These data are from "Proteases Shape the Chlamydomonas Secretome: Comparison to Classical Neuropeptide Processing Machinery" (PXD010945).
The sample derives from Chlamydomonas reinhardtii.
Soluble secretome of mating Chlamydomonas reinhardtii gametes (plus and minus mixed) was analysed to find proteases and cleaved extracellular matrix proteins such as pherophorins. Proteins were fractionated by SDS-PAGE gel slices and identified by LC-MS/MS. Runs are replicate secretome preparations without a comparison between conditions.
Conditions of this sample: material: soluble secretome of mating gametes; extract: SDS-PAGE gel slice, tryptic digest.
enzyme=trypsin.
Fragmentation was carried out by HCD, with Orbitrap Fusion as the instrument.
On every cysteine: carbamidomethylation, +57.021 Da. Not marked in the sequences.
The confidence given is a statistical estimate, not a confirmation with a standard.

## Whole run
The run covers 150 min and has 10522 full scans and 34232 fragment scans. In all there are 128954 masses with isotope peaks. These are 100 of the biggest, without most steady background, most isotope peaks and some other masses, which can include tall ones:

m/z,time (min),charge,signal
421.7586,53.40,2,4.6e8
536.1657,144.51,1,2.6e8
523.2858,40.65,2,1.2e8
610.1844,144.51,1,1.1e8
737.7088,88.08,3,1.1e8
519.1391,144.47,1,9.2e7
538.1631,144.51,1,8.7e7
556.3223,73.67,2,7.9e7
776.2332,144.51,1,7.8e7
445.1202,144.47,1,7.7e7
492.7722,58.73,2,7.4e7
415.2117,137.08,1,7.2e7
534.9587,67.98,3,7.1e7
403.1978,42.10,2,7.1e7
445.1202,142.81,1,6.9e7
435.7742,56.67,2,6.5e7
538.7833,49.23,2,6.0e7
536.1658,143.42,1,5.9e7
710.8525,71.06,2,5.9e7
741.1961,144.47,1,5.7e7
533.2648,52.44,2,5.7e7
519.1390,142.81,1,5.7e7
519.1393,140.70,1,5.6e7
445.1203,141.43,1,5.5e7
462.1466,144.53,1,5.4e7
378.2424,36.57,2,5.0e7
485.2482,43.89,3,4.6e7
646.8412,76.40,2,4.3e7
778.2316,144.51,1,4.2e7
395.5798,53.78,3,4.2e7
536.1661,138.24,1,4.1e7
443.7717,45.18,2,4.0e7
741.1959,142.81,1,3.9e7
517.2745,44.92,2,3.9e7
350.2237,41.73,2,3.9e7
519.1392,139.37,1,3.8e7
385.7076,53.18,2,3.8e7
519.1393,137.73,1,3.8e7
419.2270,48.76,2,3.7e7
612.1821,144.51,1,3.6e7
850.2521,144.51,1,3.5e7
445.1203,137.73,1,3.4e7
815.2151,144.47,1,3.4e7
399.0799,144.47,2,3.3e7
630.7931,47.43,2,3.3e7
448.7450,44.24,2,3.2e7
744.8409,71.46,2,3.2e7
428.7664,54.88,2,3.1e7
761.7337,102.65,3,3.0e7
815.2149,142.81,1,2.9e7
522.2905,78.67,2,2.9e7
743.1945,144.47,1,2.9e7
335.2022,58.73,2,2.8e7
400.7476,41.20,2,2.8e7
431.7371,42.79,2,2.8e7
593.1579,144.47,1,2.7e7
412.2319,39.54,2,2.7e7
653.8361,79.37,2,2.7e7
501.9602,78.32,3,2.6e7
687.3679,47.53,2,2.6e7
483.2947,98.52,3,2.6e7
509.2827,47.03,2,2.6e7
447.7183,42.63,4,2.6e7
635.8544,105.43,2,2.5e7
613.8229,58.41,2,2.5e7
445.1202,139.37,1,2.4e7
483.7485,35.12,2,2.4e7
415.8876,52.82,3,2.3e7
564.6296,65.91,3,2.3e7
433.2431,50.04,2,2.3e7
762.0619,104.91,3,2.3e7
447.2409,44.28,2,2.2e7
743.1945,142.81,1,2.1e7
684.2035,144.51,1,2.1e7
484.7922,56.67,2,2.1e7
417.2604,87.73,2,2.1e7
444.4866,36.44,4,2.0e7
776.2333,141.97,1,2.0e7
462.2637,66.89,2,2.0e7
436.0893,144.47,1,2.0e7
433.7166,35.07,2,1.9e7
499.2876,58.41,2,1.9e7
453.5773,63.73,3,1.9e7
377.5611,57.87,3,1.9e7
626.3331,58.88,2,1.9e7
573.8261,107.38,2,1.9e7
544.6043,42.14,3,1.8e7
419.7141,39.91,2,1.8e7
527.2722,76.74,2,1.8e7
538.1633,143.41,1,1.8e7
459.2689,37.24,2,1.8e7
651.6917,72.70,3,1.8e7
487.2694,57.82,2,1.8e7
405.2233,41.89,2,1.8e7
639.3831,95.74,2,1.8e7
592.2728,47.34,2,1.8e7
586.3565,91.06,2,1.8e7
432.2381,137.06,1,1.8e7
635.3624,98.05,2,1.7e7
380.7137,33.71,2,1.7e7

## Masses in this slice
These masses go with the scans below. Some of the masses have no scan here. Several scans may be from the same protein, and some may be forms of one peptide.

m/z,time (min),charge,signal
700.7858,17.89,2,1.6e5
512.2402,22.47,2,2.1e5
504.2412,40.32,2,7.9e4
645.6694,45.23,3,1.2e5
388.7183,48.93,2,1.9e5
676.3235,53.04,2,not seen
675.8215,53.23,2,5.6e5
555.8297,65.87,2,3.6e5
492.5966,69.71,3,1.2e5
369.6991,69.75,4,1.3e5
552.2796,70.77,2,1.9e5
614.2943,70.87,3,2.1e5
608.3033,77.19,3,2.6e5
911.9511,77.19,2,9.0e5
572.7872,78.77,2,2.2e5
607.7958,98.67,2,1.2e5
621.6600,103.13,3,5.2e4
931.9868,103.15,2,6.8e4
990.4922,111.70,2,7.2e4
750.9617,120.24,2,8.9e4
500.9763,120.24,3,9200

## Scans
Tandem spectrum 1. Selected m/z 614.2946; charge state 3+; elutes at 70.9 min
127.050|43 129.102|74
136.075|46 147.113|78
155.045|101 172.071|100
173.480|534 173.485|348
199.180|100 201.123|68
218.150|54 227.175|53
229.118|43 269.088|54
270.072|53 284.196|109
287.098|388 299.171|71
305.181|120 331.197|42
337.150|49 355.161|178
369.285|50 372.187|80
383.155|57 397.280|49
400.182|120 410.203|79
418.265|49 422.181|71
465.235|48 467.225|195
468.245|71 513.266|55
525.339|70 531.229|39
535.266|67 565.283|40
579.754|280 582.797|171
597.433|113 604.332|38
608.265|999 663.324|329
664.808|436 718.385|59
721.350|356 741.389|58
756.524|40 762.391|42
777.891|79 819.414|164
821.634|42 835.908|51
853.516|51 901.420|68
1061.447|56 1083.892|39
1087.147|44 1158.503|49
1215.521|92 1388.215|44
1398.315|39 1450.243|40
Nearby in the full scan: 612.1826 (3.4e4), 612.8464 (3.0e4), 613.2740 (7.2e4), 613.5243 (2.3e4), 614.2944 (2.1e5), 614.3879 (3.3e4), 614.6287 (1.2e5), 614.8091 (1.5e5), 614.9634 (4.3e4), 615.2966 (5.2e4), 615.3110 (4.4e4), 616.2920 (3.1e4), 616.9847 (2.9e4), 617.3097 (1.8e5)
Interpreted peaks: y1+ (147.113); y2+ (218.150); y3+ (305.181); y4+ (418.265); y6+ (604.332); y7+ (741.389); y8+ (901.420); y9+ (1061.447); y9++ (531.229); y10+ (1158.503); y10++ (579.754); y11+ (1215.521); y11++ (608.265); y12++ (664.808); y13++ (721.350); y14++ (777.891); b2+ (172.071); b3+ (287.098); b4+ (400.182); b5+ (513.266); y1-H2O+ (129.102); y2-NH3+ (201.123); b2-NH3+ (155.045); b3-H2O+ (269.088); b3-NH3+ (270.072); b4-NH3+ (383.155); a4+ (372.187); internal IL-CO (199.180); internal IL (227.175); internal DI (229.118); internal LLG (284.196); internal ILLG (397.280)
Proposed sequence: GNDILLGPCCHDALSAK, 0.99
Source protein: Isocitrate lyase (CHLRE_03g149250v5, A0A2K3DVM0)

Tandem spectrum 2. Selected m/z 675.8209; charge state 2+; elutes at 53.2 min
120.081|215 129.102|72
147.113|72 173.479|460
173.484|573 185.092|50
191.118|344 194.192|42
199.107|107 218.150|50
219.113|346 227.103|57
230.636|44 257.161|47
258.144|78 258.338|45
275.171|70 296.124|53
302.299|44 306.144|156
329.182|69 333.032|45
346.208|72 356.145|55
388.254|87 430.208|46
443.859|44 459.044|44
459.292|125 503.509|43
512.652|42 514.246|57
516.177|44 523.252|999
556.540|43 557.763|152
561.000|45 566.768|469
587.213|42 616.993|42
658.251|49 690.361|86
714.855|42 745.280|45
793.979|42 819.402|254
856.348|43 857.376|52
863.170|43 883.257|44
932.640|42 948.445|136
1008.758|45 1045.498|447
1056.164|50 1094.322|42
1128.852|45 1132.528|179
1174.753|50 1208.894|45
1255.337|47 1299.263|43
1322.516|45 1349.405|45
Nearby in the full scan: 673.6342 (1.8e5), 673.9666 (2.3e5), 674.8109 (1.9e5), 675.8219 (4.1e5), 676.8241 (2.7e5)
Interpreted peaks: y1+ (147.113); y2+ (275.171); y3+ (388.254); y4+ (459.292); y6+ (690.361); y7+ (819.402); y8+ (948.445); y9+ (1045.498); y9++ (523.252); y10+ (1132.528); y10++ (566.768); b2+ (219.113); b3+ (306.144); y1-H2O+ (129.102); y2-H2O+ (257.161); y2-NH3+ (258.144); y9-H2O++ (514.246); y10-H2O++ (557.763); a2+ (191.118); internal SP (185.092); internal PE-CO (199.107); internal PE (227.103); internal PEE (356.145); internal PEEC (516.177); internal PEECA (587.213); internal PEECAA (658.251); immonium F (120.081)
Proposed sequence: FASPEECAALQK, 0.99
Source protein: Phytanoyl-CoA dioxygenase (CHLRE_16g673281v5, A8J3C7)

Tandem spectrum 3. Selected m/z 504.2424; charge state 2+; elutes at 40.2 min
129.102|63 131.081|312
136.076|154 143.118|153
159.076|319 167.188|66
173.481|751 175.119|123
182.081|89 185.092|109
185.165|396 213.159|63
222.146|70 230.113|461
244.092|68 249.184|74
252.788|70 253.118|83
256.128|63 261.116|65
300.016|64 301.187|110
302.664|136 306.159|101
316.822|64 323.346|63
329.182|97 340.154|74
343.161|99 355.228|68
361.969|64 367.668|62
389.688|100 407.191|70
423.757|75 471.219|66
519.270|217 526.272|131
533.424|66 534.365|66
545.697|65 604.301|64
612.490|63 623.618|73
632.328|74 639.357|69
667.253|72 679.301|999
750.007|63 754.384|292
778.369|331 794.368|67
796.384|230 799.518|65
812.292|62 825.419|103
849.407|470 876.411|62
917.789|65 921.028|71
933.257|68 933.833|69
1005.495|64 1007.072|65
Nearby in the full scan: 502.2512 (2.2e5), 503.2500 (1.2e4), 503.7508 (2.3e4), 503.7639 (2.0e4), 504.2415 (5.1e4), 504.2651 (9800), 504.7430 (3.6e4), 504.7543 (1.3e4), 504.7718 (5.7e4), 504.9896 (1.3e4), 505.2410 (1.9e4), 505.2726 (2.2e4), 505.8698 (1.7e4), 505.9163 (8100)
Interpreted peaks: y1+ (175.119); y2+ (306.159); y4+ (519.270); y5+ (679.301); y5++ (340.154); y6+ (778.369); y6++ (389.688); y7+ (849.407); b2+ (159.076); b3+ (230.113); b4+ (329.182); a2+ (131.081); a4+ (301.187)
Proposed sequence: SAAVCNVMR, 0.99
Source protein: Phytanoyl-CoA dioxygenase (CHLRE_16g673281v5, A8J3C7)

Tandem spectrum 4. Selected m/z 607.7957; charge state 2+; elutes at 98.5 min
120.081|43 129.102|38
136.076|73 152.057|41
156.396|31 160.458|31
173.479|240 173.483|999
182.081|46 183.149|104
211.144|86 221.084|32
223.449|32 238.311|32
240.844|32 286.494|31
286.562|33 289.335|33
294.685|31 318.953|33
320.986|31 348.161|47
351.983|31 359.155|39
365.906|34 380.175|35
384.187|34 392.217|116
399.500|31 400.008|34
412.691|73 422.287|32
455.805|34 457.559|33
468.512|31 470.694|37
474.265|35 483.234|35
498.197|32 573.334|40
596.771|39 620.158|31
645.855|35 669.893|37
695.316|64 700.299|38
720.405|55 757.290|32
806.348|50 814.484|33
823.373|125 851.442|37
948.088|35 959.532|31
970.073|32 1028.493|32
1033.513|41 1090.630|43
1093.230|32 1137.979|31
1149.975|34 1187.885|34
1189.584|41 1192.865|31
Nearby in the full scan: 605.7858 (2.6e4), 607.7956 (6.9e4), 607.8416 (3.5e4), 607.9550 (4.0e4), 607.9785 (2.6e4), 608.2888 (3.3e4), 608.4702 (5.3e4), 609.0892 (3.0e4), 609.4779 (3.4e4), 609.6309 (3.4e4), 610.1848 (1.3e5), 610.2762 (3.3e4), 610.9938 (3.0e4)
Interpreted peaks: y1+ (182.081); y3+ (392.217); b6+ (695.316); b7+ (823.373); b9+ (1033.513); y8-H2O+ (1028.493); b7-NH3+ (806.348); immonium Y (136.076)
Proposed sequence: APENPWQPLY, 0.90
Source protein: Phytanoyl-CoA dioxygenase (CHLRE_16g673281v5, A8J3C7)

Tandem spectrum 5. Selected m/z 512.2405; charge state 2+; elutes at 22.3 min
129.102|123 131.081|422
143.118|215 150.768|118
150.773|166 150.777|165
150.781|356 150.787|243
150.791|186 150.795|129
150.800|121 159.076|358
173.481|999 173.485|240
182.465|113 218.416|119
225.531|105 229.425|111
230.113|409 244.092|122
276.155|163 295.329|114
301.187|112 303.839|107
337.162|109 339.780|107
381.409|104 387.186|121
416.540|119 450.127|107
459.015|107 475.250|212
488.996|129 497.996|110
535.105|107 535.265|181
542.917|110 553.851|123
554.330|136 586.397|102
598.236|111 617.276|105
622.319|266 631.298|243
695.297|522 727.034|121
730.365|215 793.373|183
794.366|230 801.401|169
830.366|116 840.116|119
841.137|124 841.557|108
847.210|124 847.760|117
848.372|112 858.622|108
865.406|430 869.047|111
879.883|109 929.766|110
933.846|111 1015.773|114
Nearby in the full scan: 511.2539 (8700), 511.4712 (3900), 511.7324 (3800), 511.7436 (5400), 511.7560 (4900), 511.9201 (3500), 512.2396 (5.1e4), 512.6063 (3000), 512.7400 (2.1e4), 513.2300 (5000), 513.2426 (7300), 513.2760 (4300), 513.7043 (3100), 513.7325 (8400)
Compared with scan 3, this peptide measures about 16.00 Da heavier. Shared peaks include scan 3's b2+ and b3+. Moved by the same mass: scan 3's y4+ to 535.265, y5+ to 695.297, y6+ to 794.366, y7+ to 865.406.
Interpreted peaks: y4+ (535.265); y5+ (695.297); y6+ (794.366); y7+ (865.406); b2+ (159.076); b3+ (230.113); y5-CH4SO+ (631.298); y6-CH4SO+ (730.365); y7-CH4SO+ (801.401); y7-NH3+ (848.372); a2+ (131.081)
Proposed sequence: SAAVCNVM[+15.9949]R, 0.95
Source protein: Phytanoyl-CoA dioxygenase (CHLRE_16g673281v5, A8J3C7)

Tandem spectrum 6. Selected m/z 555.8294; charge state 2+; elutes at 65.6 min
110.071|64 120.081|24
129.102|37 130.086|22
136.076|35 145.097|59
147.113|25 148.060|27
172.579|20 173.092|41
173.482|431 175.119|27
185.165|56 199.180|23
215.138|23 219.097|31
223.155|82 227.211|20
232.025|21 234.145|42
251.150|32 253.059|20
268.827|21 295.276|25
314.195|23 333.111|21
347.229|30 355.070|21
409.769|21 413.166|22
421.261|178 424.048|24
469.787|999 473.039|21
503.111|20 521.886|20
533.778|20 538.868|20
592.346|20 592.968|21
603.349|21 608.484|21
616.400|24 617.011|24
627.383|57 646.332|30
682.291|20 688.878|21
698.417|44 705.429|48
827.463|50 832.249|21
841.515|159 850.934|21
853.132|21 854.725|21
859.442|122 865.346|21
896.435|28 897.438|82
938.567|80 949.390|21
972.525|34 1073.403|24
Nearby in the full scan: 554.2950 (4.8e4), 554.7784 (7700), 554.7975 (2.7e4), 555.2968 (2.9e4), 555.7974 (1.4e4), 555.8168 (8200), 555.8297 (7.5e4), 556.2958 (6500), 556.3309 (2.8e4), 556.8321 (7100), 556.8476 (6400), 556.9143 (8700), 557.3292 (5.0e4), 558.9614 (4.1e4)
Interpreted peaks: y1+ (147.113); y2+ (234.145); y3+ (347.229); y6+ (616.400); y8+ (841.515); y8++ (421.261); y9+ (938.567); y9++ (469.787); b2+ (173.092); y1-H2O+ (129.102); y1-NH3+ (130.086); a2+ (145.097); internal PPQLGV (592.346)
Proposed sequence: TAPPQLGVLSK, 0.99
Source protein: Phytanoyl-CoA dioxygenase (CHLRE_16g673281v5, A8J3C7)

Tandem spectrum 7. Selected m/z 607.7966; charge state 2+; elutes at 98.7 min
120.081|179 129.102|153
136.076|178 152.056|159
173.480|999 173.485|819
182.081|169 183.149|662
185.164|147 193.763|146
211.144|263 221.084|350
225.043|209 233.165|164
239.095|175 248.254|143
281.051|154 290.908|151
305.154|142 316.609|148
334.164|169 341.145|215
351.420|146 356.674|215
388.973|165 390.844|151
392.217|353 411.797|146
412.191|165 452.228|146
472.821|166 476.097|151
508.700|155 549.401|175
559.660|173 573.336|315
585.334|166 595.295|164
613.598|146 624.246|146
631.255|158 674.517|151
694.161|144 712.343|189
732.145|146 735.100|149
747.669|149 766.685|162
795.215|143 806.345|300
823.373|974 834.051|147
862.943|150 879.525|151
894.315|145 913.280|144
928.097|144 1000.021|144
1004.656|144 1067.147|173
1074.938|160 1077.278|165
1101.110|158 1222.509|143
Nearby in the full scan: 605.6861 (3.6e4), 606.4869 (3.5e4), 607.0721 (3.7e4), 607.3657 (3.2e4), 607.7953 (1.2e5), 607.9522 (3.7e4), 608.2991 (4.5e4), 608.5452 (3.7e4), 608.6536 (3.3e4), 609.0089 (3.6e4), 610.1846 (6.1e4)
Same precursor as scan 4 and at about the same time. Recurring here: that scan's b7+, y1+ and y3+.
Interpreted peaks: y1+ (182.081); y3+ (392.217); b4+ (412.191); b7+ (823.373); b7-NH3+ (806.345); immonium Y (136.076)
Proposed sequence: APENPWQPLY, 0.90
Source protein: Phytanoyl-CoA dioxygenase (CHLRE_16g673281v5, A8J3C7)

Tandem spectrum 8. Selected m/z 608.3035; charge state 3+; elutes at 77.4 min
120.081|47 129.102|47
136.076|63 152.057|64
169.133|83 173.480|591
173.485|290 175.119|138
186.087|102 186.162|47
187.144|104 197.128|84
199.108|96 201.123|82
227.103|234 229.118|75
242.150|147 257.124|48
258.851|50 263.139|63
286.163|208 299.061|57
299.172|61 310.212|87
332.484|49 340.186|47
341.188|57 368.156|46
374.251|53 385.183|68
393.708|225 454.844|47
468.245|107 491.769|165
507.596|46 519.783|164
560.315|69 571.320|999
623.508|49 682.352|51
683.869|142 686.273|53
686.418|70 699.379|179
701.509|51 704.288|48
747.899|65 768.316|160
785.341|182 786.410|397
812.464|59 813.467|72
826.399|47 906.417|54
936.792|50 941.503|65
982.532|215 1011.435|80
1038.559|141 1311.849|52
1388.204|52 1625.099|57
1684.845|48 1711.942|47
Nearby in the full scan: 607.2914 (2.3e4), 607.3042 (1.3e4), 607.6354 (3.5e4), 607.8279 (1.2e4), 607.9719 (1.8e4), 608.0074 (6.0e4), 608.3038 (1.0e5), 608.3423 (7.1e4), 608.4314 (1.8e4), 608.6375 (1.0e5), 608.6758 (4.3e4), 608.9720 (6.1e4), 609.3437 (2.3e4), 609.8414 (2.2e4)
Interpreted peaks: y1+ (175.119); y5+ (571.320); y5++ (286.163); y6+ (699.379); y7+ (812.464); y8+ (941.503); y9+ (1038.559); y9++ (519.783); b2+ (186.087); b3+ (257.124); b4+ (385.183); b7+ (686.273); b8+ (785.341); b10+ (1011.435); y6-NH3+ (682.352); y6-H2O++ (341.188); y10-H2O++ (560.315); b4-NH3+ (368.156); b8-NH3+ (768.316); internal PEL (340.186); internal PELQ (468.245)
Proposed sequence: ANAQADDVPELQPLADR, 0.99
Source protein: 20 kDa chaperonin, chloroplastic (CHLRE_12g505850v5, A8IJY7)

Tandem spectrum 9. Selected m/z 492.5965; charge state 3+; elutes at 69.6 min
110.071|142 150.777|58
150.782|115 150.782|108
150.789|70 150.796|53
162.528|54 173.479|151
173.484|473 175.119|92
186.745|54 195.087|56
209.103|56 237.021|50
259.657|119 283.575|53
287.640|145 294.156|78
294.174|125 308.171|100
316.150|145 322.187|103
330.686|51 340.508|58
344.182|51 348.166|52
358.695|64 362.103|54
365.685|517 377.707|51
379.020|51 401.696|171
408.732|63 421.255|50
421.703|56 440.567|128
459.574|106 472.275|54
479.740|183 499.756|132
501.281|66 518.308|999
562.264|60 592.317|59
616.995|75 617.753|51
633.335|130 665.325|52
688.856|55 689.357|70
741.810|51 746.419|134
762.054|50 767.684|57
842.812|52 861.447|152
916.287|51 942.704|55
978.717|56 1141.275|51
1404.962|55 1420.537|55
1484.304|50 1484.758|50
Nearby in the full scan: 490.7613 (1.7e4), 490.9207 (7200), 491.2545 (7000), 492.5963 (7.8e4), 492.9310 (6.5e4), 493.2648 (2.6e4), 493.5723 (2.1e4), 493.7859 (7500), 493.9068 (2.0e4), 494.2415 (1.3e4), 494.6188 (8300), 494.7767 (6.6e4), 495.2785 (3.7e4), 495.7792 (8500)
Interpreted peaks: y1+ (175.119); y2+ (322.187); y3+ (421.255); y4+ (518.308); y4++ (259.657); y5+ (633.335); y6+ (746.419); y7+ (861.447); y8++ (499.756); y11+++ (440.567); y12++ (688.856); y12+++ (459.574); b3+ (294.156); b6++ (308.171); b7++ (365.685); b9++ (479.740); y4-NH3+ (501.281); internal GH (195.087); internal HA (209.103); immonium H (110.071); y12++ isotope (689.357)
Proposed sequence: VGHALHDLDPVFR, 0.99
Source protein: Phytanoyl-CoA dioxygenase (CHLRE_16g673281v5, A8J3C7)

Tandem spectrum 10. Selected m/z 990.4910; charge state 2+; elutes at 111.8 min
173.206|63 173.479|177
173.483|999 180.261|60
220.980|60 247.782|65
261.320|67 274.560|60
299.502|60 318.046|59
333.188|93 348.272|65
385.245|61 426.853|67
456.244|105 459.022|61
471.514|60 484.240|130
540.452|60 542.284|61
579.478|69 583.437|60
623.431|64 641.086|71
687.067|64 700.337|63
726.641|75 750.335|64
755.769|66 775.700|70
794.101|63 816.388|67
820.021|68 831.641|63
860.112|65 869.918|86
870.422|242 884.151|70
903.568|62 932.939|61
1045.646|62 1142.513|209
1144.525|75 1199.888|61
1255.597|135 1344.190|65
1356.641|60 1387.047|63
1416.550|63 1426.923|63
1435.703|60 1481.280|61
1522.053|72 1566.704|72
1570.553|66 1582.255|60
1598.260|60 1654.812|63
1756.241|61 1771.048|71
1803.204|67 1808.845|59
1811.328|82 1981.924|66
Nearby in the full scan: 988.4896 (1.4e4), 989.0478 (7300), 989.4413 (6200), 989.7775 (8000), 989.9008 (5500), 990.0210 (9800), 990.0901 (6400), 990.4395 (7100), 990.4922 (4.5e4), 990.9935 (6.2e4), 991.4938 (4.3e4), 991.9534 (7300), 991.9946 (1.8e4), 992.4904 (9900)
Interpreted peaks: y3+ (333.188); y10+ (1142.513); y11+ (1255.597); y16++ (869.918)
Proposed sequence: LGAPDTGLISYAEMLDTGR, 0.60
Source protein: Isocitrate lyase (CHLRE_03g149250v5, A0A2K3DVM0), if the peptide is right

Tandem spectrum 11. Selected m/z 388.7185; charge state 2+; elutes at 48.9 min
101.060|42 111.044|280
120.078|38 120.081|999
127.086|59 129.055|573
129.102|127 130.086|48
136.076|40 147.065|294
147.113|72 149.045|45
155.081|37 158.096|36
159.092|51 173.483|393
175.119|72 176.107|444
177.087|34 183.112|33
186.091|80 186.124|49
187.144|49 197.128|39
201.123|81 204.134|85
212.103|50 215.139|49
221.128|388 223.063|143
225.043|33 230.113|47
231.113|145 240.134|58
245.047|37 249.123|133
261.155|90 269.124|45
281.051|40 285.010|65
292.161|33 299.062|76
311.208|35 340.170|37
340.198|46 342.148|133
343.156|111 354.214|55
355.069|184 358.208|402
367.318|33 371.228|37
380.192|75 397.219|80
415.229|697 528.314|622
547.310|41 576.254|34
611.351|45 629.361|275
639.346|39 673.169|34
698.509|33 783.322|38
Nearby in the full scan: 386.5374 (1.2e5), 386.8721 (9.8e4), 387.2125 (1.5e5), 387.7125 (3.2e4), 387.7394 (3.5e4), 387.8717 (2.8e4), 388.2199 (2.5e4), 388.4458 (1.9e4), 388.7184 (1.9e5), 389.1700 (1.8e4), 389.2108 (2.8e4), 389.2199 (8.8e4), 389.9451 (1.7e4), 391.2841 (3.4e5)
Interpreted peaks: y1+ (147.113); y2+ (204.134); y3+ (261.155); y4+ (358.208); y5+ (415.229); y6+ (528.314); y7+ (629.361); b2+ (249.123); y1-H2O+ (129.102); y1-NH3+ (130.086); y2-H2O+ (186.124); y4-H2O+ (340.198); y7-H2O+ (611.351); b2-H2O+ (231.113); a2+ (221.128); internal GP-CO (127.086); internal GP (155.081); internal TL-CO (187.144); internal TL-H2O (197.128); internal GPG (212.103); internal TL (215.139); internal GPGG (269.124); immonium F (120.081)
Proposed sequence: FTLGPGGK, 0.99
Source protein: Phytanoyl-CoA dioxygenase (CHLRE_16g673281v5, A8J3C7)

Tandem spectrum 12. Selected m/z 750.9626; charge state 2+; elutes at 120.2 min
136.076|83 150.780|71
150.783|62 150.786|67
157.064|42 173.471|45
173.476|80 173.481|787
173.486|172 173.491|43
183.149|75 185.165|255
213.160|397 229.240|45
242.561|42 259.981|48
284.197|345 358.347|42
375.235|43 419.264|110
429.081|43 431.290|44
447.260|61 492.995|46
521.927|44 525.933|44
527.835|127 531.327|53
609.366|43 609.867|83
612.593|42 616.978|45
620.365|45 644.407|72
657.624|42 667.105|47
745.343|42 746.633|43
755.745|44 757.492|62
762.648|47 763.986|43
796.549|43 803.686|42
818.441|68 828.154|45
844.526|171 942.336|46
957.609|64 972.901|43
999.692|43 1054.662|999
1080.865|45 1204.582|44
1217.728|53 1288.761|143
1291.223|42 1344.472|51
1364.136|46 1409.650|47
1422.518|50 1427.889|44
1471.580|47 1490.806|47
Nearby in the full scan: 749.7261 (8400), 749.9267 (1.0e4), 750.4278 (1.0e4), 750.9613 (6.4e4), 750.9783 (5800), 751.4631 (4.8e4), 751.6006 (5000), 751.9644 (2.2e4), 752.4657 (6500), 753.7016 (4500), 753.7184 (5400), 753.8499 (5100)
Interpreted peaks: y3+ (375.235); y5+ (531.327); y6+ (644.407); y7+ (757.492); y8+ (844.526); y9+ (957.609); y10+ (1054.662); y10++ (527.835); y11+ (1217.728); y11++ (609.366); y12+ (1288.761); b2+ (213.160); b3+ (284.197); b4+ (447.260); a2+ (185.165); a4+ (419.264); immonium Y (136.076)
Proposed sequence: LVAYPLSLLGVSIR, 0.99
Source protein: Isocitrate lyase (CHLRE_03g149250v5, A0A2K3DVM0)

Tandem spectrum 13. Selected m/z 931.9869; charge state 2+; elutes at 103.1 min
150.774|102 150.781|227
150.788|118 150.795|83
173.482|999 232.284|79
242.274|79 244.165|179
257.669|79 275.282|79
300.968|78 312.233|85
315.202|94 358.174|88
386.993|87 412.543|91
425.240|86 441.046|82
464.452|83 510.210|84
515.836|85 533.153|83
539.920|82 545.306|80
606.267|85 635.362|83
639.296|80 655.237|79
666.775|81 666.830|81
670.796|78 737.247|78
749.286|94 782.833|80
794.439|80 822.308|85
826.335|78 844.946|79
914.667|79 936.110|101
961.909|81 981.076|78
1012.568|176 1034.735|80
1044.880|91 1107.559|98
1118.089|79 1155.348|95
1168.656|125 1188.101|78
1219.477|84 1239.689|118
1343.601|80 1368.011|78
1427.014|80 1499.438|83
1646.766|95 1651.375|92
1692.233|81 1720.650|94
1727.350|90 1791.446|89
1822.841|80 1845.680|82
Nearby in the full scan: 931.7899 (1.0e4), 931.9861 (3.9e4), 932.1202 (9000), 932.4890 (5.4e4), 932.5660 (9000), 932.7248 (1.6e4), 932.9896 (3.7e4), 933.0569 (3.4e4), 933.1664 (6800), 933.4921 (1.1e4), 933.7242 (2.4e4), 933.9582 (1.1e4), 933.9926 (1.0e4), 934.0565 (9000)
Interpreted peaks: y2+ (244.165); y3+ (315.202); y9+ (1012.568); y11+ (1168.656); y12+ (1239.689); b7-H2O+ (606.267)
Proposed sequence: GYAGAGFAGVLIEDQVAPK, 0.90
Source protein: Isocitrate lyase (CHLRE_03g149250v5, A0A2K3DVM0)

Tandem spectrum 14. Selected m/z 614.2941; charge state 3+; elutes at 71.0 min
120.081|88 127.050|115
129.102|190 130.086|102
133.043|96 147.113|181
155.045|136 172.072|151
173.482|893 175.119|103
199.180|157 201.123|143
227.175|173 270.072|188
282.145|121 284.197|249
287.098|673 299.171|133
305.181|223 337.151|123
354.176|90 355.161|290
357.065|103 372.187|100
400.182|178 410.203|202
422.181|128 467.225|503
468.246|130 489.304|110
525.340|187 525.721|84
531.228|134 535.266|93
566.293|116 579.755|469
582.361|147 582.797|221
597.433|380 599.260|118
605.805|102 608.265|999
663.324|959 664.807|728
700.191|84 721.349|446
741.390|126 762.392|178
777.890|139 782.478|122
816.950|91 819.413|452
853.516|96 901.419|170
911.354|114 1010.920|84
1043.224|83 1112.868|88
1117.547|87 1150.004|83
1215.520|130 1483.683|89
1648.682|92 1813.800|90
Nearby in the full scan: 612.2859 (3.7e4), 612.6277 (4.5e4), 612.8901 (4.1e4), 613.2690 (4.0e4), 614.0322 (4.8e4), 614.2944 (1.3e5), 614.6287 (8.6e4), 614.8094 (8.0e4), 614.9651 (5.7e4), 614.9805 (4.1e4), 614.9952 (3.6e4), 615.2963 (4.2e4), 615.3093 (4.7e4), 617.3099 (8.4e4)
Same precursor as scan 1 and at about the same time. The peaks in common include scan 1's y8+, y9++, y10++, y11+, y11++, y12++, y13++ and y14++.
Interpreted peaks: y1+ (147.113); y3+ (305.181); y5+ (489.304); y7+ (741.390); y8+ (901.419); y9++ (531.228); y10++ (579.755); y11+ (1215.520); y11++ (608.265); y12++ (664.807); y13++ (721.349); y14++ (777.890); b2+ (172.072); b3+ (287.098); b4+ (400.182); y1-H2O+ (129.102); y1-NH3+ (130.086); y2-NH3+ (201.123); y11-H2O++ (599.260); b2-NH3+ (155.045); b3-NH3+ (270.072); a4+ (372.187); internal IL-CO (199.180); internal IL (227.175); internal LLG (284.197); immonium C(cam) (133.043)
Proposed sequence: GNDILLGPCCHDALSAK, 0.99
Source protein: Isocitrate lyase (CHLRE_03g149250v5, A0A2K3DVM0)

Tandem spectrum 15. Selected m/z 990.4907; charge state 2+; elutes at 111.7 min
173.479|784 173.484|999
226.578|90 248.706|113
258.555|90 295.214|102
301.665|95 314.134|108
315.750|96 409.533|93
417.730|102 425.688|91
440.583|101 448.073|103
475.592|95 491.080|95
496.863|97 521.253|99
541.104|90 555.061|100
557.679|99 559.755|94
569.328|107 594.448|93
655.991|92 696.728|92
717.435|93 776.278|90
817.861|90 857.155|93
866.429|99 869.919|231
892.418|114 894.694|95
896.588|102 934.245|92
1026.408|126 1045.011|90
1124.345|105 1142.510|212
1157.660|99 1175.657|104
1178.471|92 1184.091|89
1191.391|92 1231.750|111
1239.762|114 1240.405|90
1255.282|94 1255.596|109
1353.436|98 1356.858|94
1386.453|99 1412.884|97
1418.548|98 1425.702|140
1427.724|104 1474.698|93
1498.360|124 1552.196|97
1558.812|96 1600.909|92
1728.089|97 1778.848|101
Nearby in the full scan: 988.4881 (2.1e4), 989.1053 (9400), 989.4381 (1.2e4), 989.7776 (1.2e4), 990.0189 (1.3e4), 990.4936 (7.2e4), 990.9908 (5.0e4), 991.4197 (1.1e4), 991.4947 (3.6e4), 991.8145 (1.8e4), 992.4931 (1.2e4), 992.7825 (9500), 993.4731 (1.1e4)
Interpreted peaks: y8+ (892.418); y10+ (1142.510); y11+ (1255.596); y13+ (1425.702); y16++ (869.919)
Proposed sequence: LGAPDTGLISYAEMLDTGR, 0.90
Source protein: Isocitrate lyase (CHLRE_03g149250v5, A0A2K3DVM0)

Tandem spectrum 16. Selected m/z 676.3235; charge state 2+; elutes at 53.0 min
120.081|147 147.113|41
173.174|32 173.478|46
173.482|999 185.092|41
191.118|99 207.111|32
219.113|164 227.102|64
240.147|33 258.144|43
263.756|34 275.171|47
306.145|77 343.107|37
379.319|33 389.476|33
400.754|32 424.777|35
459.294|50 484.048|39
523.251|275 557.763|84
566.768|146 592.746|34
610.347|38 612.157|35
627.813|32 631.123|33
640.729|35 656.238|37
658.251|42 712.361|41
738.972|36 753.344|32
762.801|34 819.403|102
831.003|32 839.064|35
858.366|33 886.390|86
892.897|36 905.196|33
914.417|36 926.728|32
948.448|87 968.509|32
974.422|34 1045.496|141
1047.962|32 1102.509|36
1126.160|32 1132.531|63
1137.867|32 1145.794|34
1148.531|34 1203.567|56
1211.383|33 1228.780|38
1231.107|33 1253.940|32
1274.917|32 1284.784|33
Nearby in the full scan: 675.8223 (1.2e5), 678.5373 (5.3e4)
Interpreted peaks: y1+ (147.113); y2+ (275.171); y4+ (459.294); y7+ (819.403); y8+ (948.448); y9+ (1045.496); y9++ (523.251); y10+ (1132.531); y10++ (566.768); y11+ (1203.567); b2+ (219.113); b3+ (306.145); y2-NH3+ (258.144); y10-H2O++ (557.763); a2+ (191.118); internal PEECAA (658.251); immonium F (120.081)
Proposed sequence: FASPEECAALQK picked at isotope +1, 0.99
Source protein: Phytanoyl-CoA dioxygenase (CHLRE_16g673281v5, A8J3C7)

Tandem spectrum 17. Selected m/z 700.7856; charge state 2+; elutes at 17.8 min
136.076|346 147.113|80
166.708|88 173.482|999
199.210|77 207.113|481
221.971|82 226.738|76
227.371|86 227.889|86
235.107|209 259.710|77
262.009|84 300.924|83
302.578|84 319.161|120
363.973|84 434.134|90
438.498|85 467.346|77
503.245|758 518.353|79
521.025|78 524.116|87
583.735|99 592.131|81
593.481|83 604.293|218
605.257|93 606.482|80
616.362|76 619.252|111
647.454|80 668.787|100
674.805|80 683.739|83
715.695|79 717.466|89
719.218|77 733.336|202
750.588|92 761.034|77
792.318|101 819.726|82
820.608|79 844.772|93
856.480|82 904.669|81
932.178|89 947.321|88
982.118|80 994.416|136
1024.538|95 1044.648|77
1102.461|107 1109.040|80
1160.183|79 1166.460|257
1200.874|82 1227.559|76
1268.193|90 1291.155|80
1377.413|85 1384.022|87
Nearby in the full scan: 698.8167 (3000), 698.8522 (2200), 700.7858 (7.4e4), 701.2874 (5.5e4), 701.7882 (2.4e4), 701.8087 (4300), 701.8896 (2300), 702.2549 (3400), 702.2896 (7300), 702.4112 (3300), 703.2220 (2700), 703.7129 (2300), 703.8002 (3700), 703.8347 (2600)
Interpreted peaks: y1+ (147.113); y3+ (319.161); y5+ (503.245); y6+ (604.293); y7+ (733.336); y9+ (994.416); y11+ (1166.460); y11++ (583.735); y12++ (619.252); b2+ (235.107); y11-CH4SO+ (1102.461); a2+ (207.113); precursor-CH4SO++ (668.787); internal GDNM[+15.9949] (434.134); immonium Y (136.076)
Proposed sequence: YAGDNM[+15.9949]ETPSGDK, 0.99
Source protein: 20 kDa chaperonin, chloroplastic (CHLRE_12g505850v5, A8IJY7)

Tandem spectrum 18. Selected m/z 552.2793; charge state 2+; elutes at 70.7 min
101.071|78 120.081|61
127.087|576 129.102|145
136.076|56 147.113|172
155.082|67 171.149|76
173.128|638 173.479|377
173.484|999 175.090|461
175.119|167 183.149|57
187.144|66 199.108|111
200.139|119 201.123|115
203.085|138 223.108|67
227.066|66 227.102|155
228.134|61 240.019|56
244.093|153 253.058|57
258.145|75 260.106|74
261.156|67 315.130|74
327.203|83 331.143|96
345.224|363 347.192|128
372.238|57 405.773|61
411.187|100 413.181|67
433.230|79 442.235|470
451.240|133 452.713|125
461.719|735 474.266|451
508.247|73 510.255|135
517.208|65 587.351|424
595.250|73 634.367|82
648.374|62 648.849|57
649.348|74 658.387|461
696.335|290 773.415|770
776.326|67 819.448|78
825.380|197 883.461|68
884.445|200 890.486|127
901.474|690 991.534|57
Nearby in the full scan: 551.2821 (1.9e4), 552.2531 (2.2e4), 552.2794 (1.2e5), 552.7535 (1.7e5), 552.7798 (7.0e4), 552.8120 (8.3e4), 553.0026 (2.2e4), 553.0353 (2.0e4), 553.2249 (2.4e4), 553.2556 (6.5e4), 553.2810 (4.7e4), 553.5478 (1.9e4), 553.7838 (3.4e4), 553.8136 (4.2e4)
Interpreted peaks: y1+ (175.119); y3+ (345.224); y4+ (474.266); y5+ (587.351); y6+ (658.387); y7+ (773.415); y8+ (901.474); y8++ (451.240); b2+ (203.085); b3+ (331.143); b5+ (517.208); y8-H2O+ (883.461); y8-NH3+ (884.445); y8-H2O++ (442.235); y9-NH3++ (508.247); a2+ (175.090); internal QD (244.093); internal MQ (260.106); internal QDA (315.130); immonium Q (101.071)
Proposed sequence: AMQDALEGLR, 0.99
Source protein: Isocitrate lyase (CHLRE_03g149250v5, A0A2K3DVM0)
Probable second peptide in the scan: LTANAFLAQR (2+, m/z 552.81): y5+ (634.367); y7+ (819.448); y8+ (890.486); y9+ (991.534)

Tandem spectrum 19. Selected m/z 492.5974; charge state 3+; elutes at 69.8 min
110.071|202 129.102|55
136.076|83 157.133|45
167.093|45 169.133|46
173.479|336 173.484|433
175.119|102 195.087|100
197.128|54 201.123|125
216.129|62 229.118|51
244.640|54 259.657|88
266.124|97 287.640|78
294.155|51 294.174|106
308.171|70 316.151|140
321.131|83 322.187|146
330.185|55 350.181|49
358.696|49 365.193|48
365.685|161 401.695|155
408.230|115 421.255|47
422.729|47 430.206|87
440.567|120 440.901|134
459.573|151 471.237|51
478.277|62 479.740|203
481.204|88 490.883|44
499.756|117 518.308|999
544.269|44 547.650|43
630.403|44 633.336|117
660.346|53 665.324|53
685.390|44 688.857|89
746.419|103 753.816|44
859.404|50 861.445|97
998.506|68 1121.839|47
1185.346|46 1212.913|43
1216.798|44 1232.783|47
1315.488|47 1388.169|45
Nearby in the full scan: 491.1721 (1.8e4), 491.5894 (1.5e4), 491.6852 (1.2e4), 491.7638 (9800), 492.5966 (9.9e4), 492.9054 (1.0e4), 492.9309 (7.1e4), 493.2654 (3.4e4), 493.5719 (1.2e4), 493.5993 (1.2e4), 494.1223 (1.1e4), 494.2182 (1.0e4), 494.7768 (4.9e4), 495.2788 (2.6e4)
Same precursor as scan 9 and at about the same time. The peaks in common include scan 9's y4++, y5+, y6+, y7+, y8++, y11+++, y12++ and y12+++.
Interpreted peaks: y1+ (175.119); y2+ (322.187); y3+ (421.255); y4+ (518.308); y4++ (259.657); y5+ (633.336); y6+ (746.419); y7+ (861.445); y8+ (998.506); y8++ (499.756); y11++ (660.346); y11+++ (440.567); y12++ (688.857); y12+++ (459.573); b3+ (294.155); b4+ (365.193); b5+ (478.277); b6++ (308.171); b7++ (365.685); b9++ (479.740); a2+ (129.102); internal GH-CO (167.093); internal PV-CO (169.133); internal GH (195.087); internal PV (197.128); internal DL-CO (201.123); internal DL (229.118); internal GHA (266.124); internal HDLD (481.204); immonium H (110.071); y11+++ isotope (440.901)
Proposed sequence: VGHALHDLDPVFR, 0.99
Source protein: Phytanoyl-CoA dioxygenase (CHLRE_16g673281v5, A8J3C7)

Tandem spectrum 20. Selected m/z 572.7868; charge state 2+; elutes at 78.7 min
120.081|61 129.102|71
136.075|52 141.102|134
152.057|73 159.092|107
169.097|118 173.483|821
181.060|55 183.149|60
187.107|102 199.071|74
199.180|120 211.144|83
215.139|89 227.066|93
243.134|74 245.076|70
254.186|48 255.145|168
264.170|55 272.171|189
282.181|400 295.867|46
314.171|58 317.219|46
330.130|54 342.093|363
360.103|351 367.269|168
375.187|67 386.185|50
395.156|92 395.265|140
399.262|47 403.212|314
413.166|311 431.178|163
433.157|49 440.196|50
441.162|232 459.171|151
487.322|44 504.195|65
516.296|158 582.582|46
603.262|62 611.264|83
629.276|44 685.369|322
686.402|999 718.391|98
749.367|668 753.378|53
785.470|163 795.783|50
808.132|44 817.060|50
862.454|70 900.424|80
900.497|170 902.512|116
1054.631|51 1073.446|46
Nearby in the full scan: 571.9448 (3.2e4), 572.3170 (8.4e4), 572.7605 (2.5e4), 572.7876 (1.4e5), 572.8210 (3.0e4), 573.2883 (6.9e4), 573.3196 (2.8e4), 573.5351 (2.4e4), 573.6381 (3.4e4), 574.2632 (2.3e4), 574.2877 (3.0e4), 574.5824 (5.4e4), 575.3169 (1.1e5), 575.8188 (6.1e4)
Interpreted peaks: y2+ (272.171); y3+ (403.212); y4+ (516.296); y6+ (686.402); y7+ (785.470); y8+ (900.497); b2+ (245.076); b3+ (360.103); b4+ (459.171); b6+ (629.276); y2-NH3+ (255.145); y3-NH3+ (386.185); b2-H2O+ (227.066); b3-H2O+ (342.093); b4-H2O+ (441.162); b6-H2O+ (611.264); a4+ (431.178); internal DDV (330.130)
Proposed sequence: EDDVIGIMPR, 0.99
Source protein: 20 kDa chaperonin, chloroplastic (CHLRE_12g505850v5, A8IJY7)

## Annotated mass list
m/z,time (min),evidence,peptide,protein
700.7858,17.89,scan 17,YAGDNM[+15.9949]ETPSGDK,"20 kDa chaperonin, chloroplastic (A8IJY7)"
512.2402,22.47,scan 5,SAAVCNVM[+15.9949]R,Phytanoyl-CoA dioxygenase (A8J3C7)
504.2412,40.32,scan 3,SAAVCNVMR,Phytanoyl-CoA dioxygenase (A8J3C7)
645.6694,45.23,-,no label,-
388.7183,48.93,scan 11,FTLGPGGK,Phytanoyl-CoA dioxygenase (A8J3C7)
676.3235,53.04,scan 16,FASPEECAALQK picked at isotope +1,Phytanoyl-CoA dioxygenase (A8J3C7)
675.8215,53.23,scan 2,FASPEECAALQK,Phytanoyl-CoA dioxygenase (A8J3C7)
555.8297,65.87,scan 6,TAPPQLGVLSK,Phytanoyl-CoA dioxygenase (A8J3C7)
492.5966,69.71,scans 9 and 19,VGHALHDLDPVFR,Phytanoyl-CoA dioxygenase (A8J3C7)
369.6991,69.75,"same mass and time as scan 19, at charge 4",VGHALHDLDPVFR,Phytanoyl-CoA dioxygenase (A8J3C7)
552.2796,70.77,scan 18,AMQDALEGLR,Isocitrate lyase (A0A2K3DVM0)
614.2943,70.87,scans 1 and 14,GNDILLGPCCHDALSAK,Isocitrate lyase (A0A2K3DVM0)
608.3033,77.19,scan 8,ANAQADDVPELQPLADR,"20 kDa chaperonin, chloroplastic (A8IJY7)"
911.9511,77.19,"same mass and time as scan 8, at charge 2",ANAQADDVPELQPLADR,"20 kDa chaperonin, chloroplastic (A8IJY7)"
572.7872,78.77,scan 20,EDDVIGIMPR,"20 kDa chaperonin, chloroplastic (A8IJY7)"
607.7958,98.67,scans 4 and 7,APENPWQPLY,Phytanoyl-CoA dioxygenase (A8J3C7)
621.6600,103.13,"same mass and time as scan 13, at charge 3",GYAGAGFAGVLIEDQVAPK,Isocitrate lyase (A0A2K3DVM0)
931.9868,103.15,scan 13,GYAGAGFAGVLIEDQVAPK,Isocitrate lyase (A0A2K3DVM0)
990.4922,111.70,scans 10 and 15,LGAPDTGLISYAEMLDTGR,Isocitrate lyase (A0A2K3DVM0)
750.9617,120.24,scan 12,LVAYPLSLLGVSIR,Isocitrate lyase (A0A2K3DVM0)
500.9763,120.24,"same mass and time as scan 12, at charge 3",LVAYPLSLLGVSIR,Isocitrate lyase (A0A2K3DVM0)

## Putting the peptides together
- Scans 1, 12, 13, 14, 15 and 18: 5 peptides of Isocitrate lyase (CHLRE_03g149250v5, A0A2K3DVM0). These scans cover residues 63-79, 101-119, 150-168 and 285-308 of its 542 residues. Scan 10 may belong here too.
- Scans 2, 3, 4, 5, 6, 7, 9, 11, 16 and 19: 6 peptides of Phytanoyl-CoA dioxygenase (CHLRE_16g673281v5, A8J3C7). These scans cover residues 10-20, 37-48, 111-123, 128-136, 209-216 and 286-295 of its 295 residues.
- Scans 8, 17 and 20: 3 peptides of 20 kDa chaperonin, chloroplastic (CHLRE_12g505850v5, A8IJY7). These scans cover residues 124-150 and 213-225 of its 238 residues.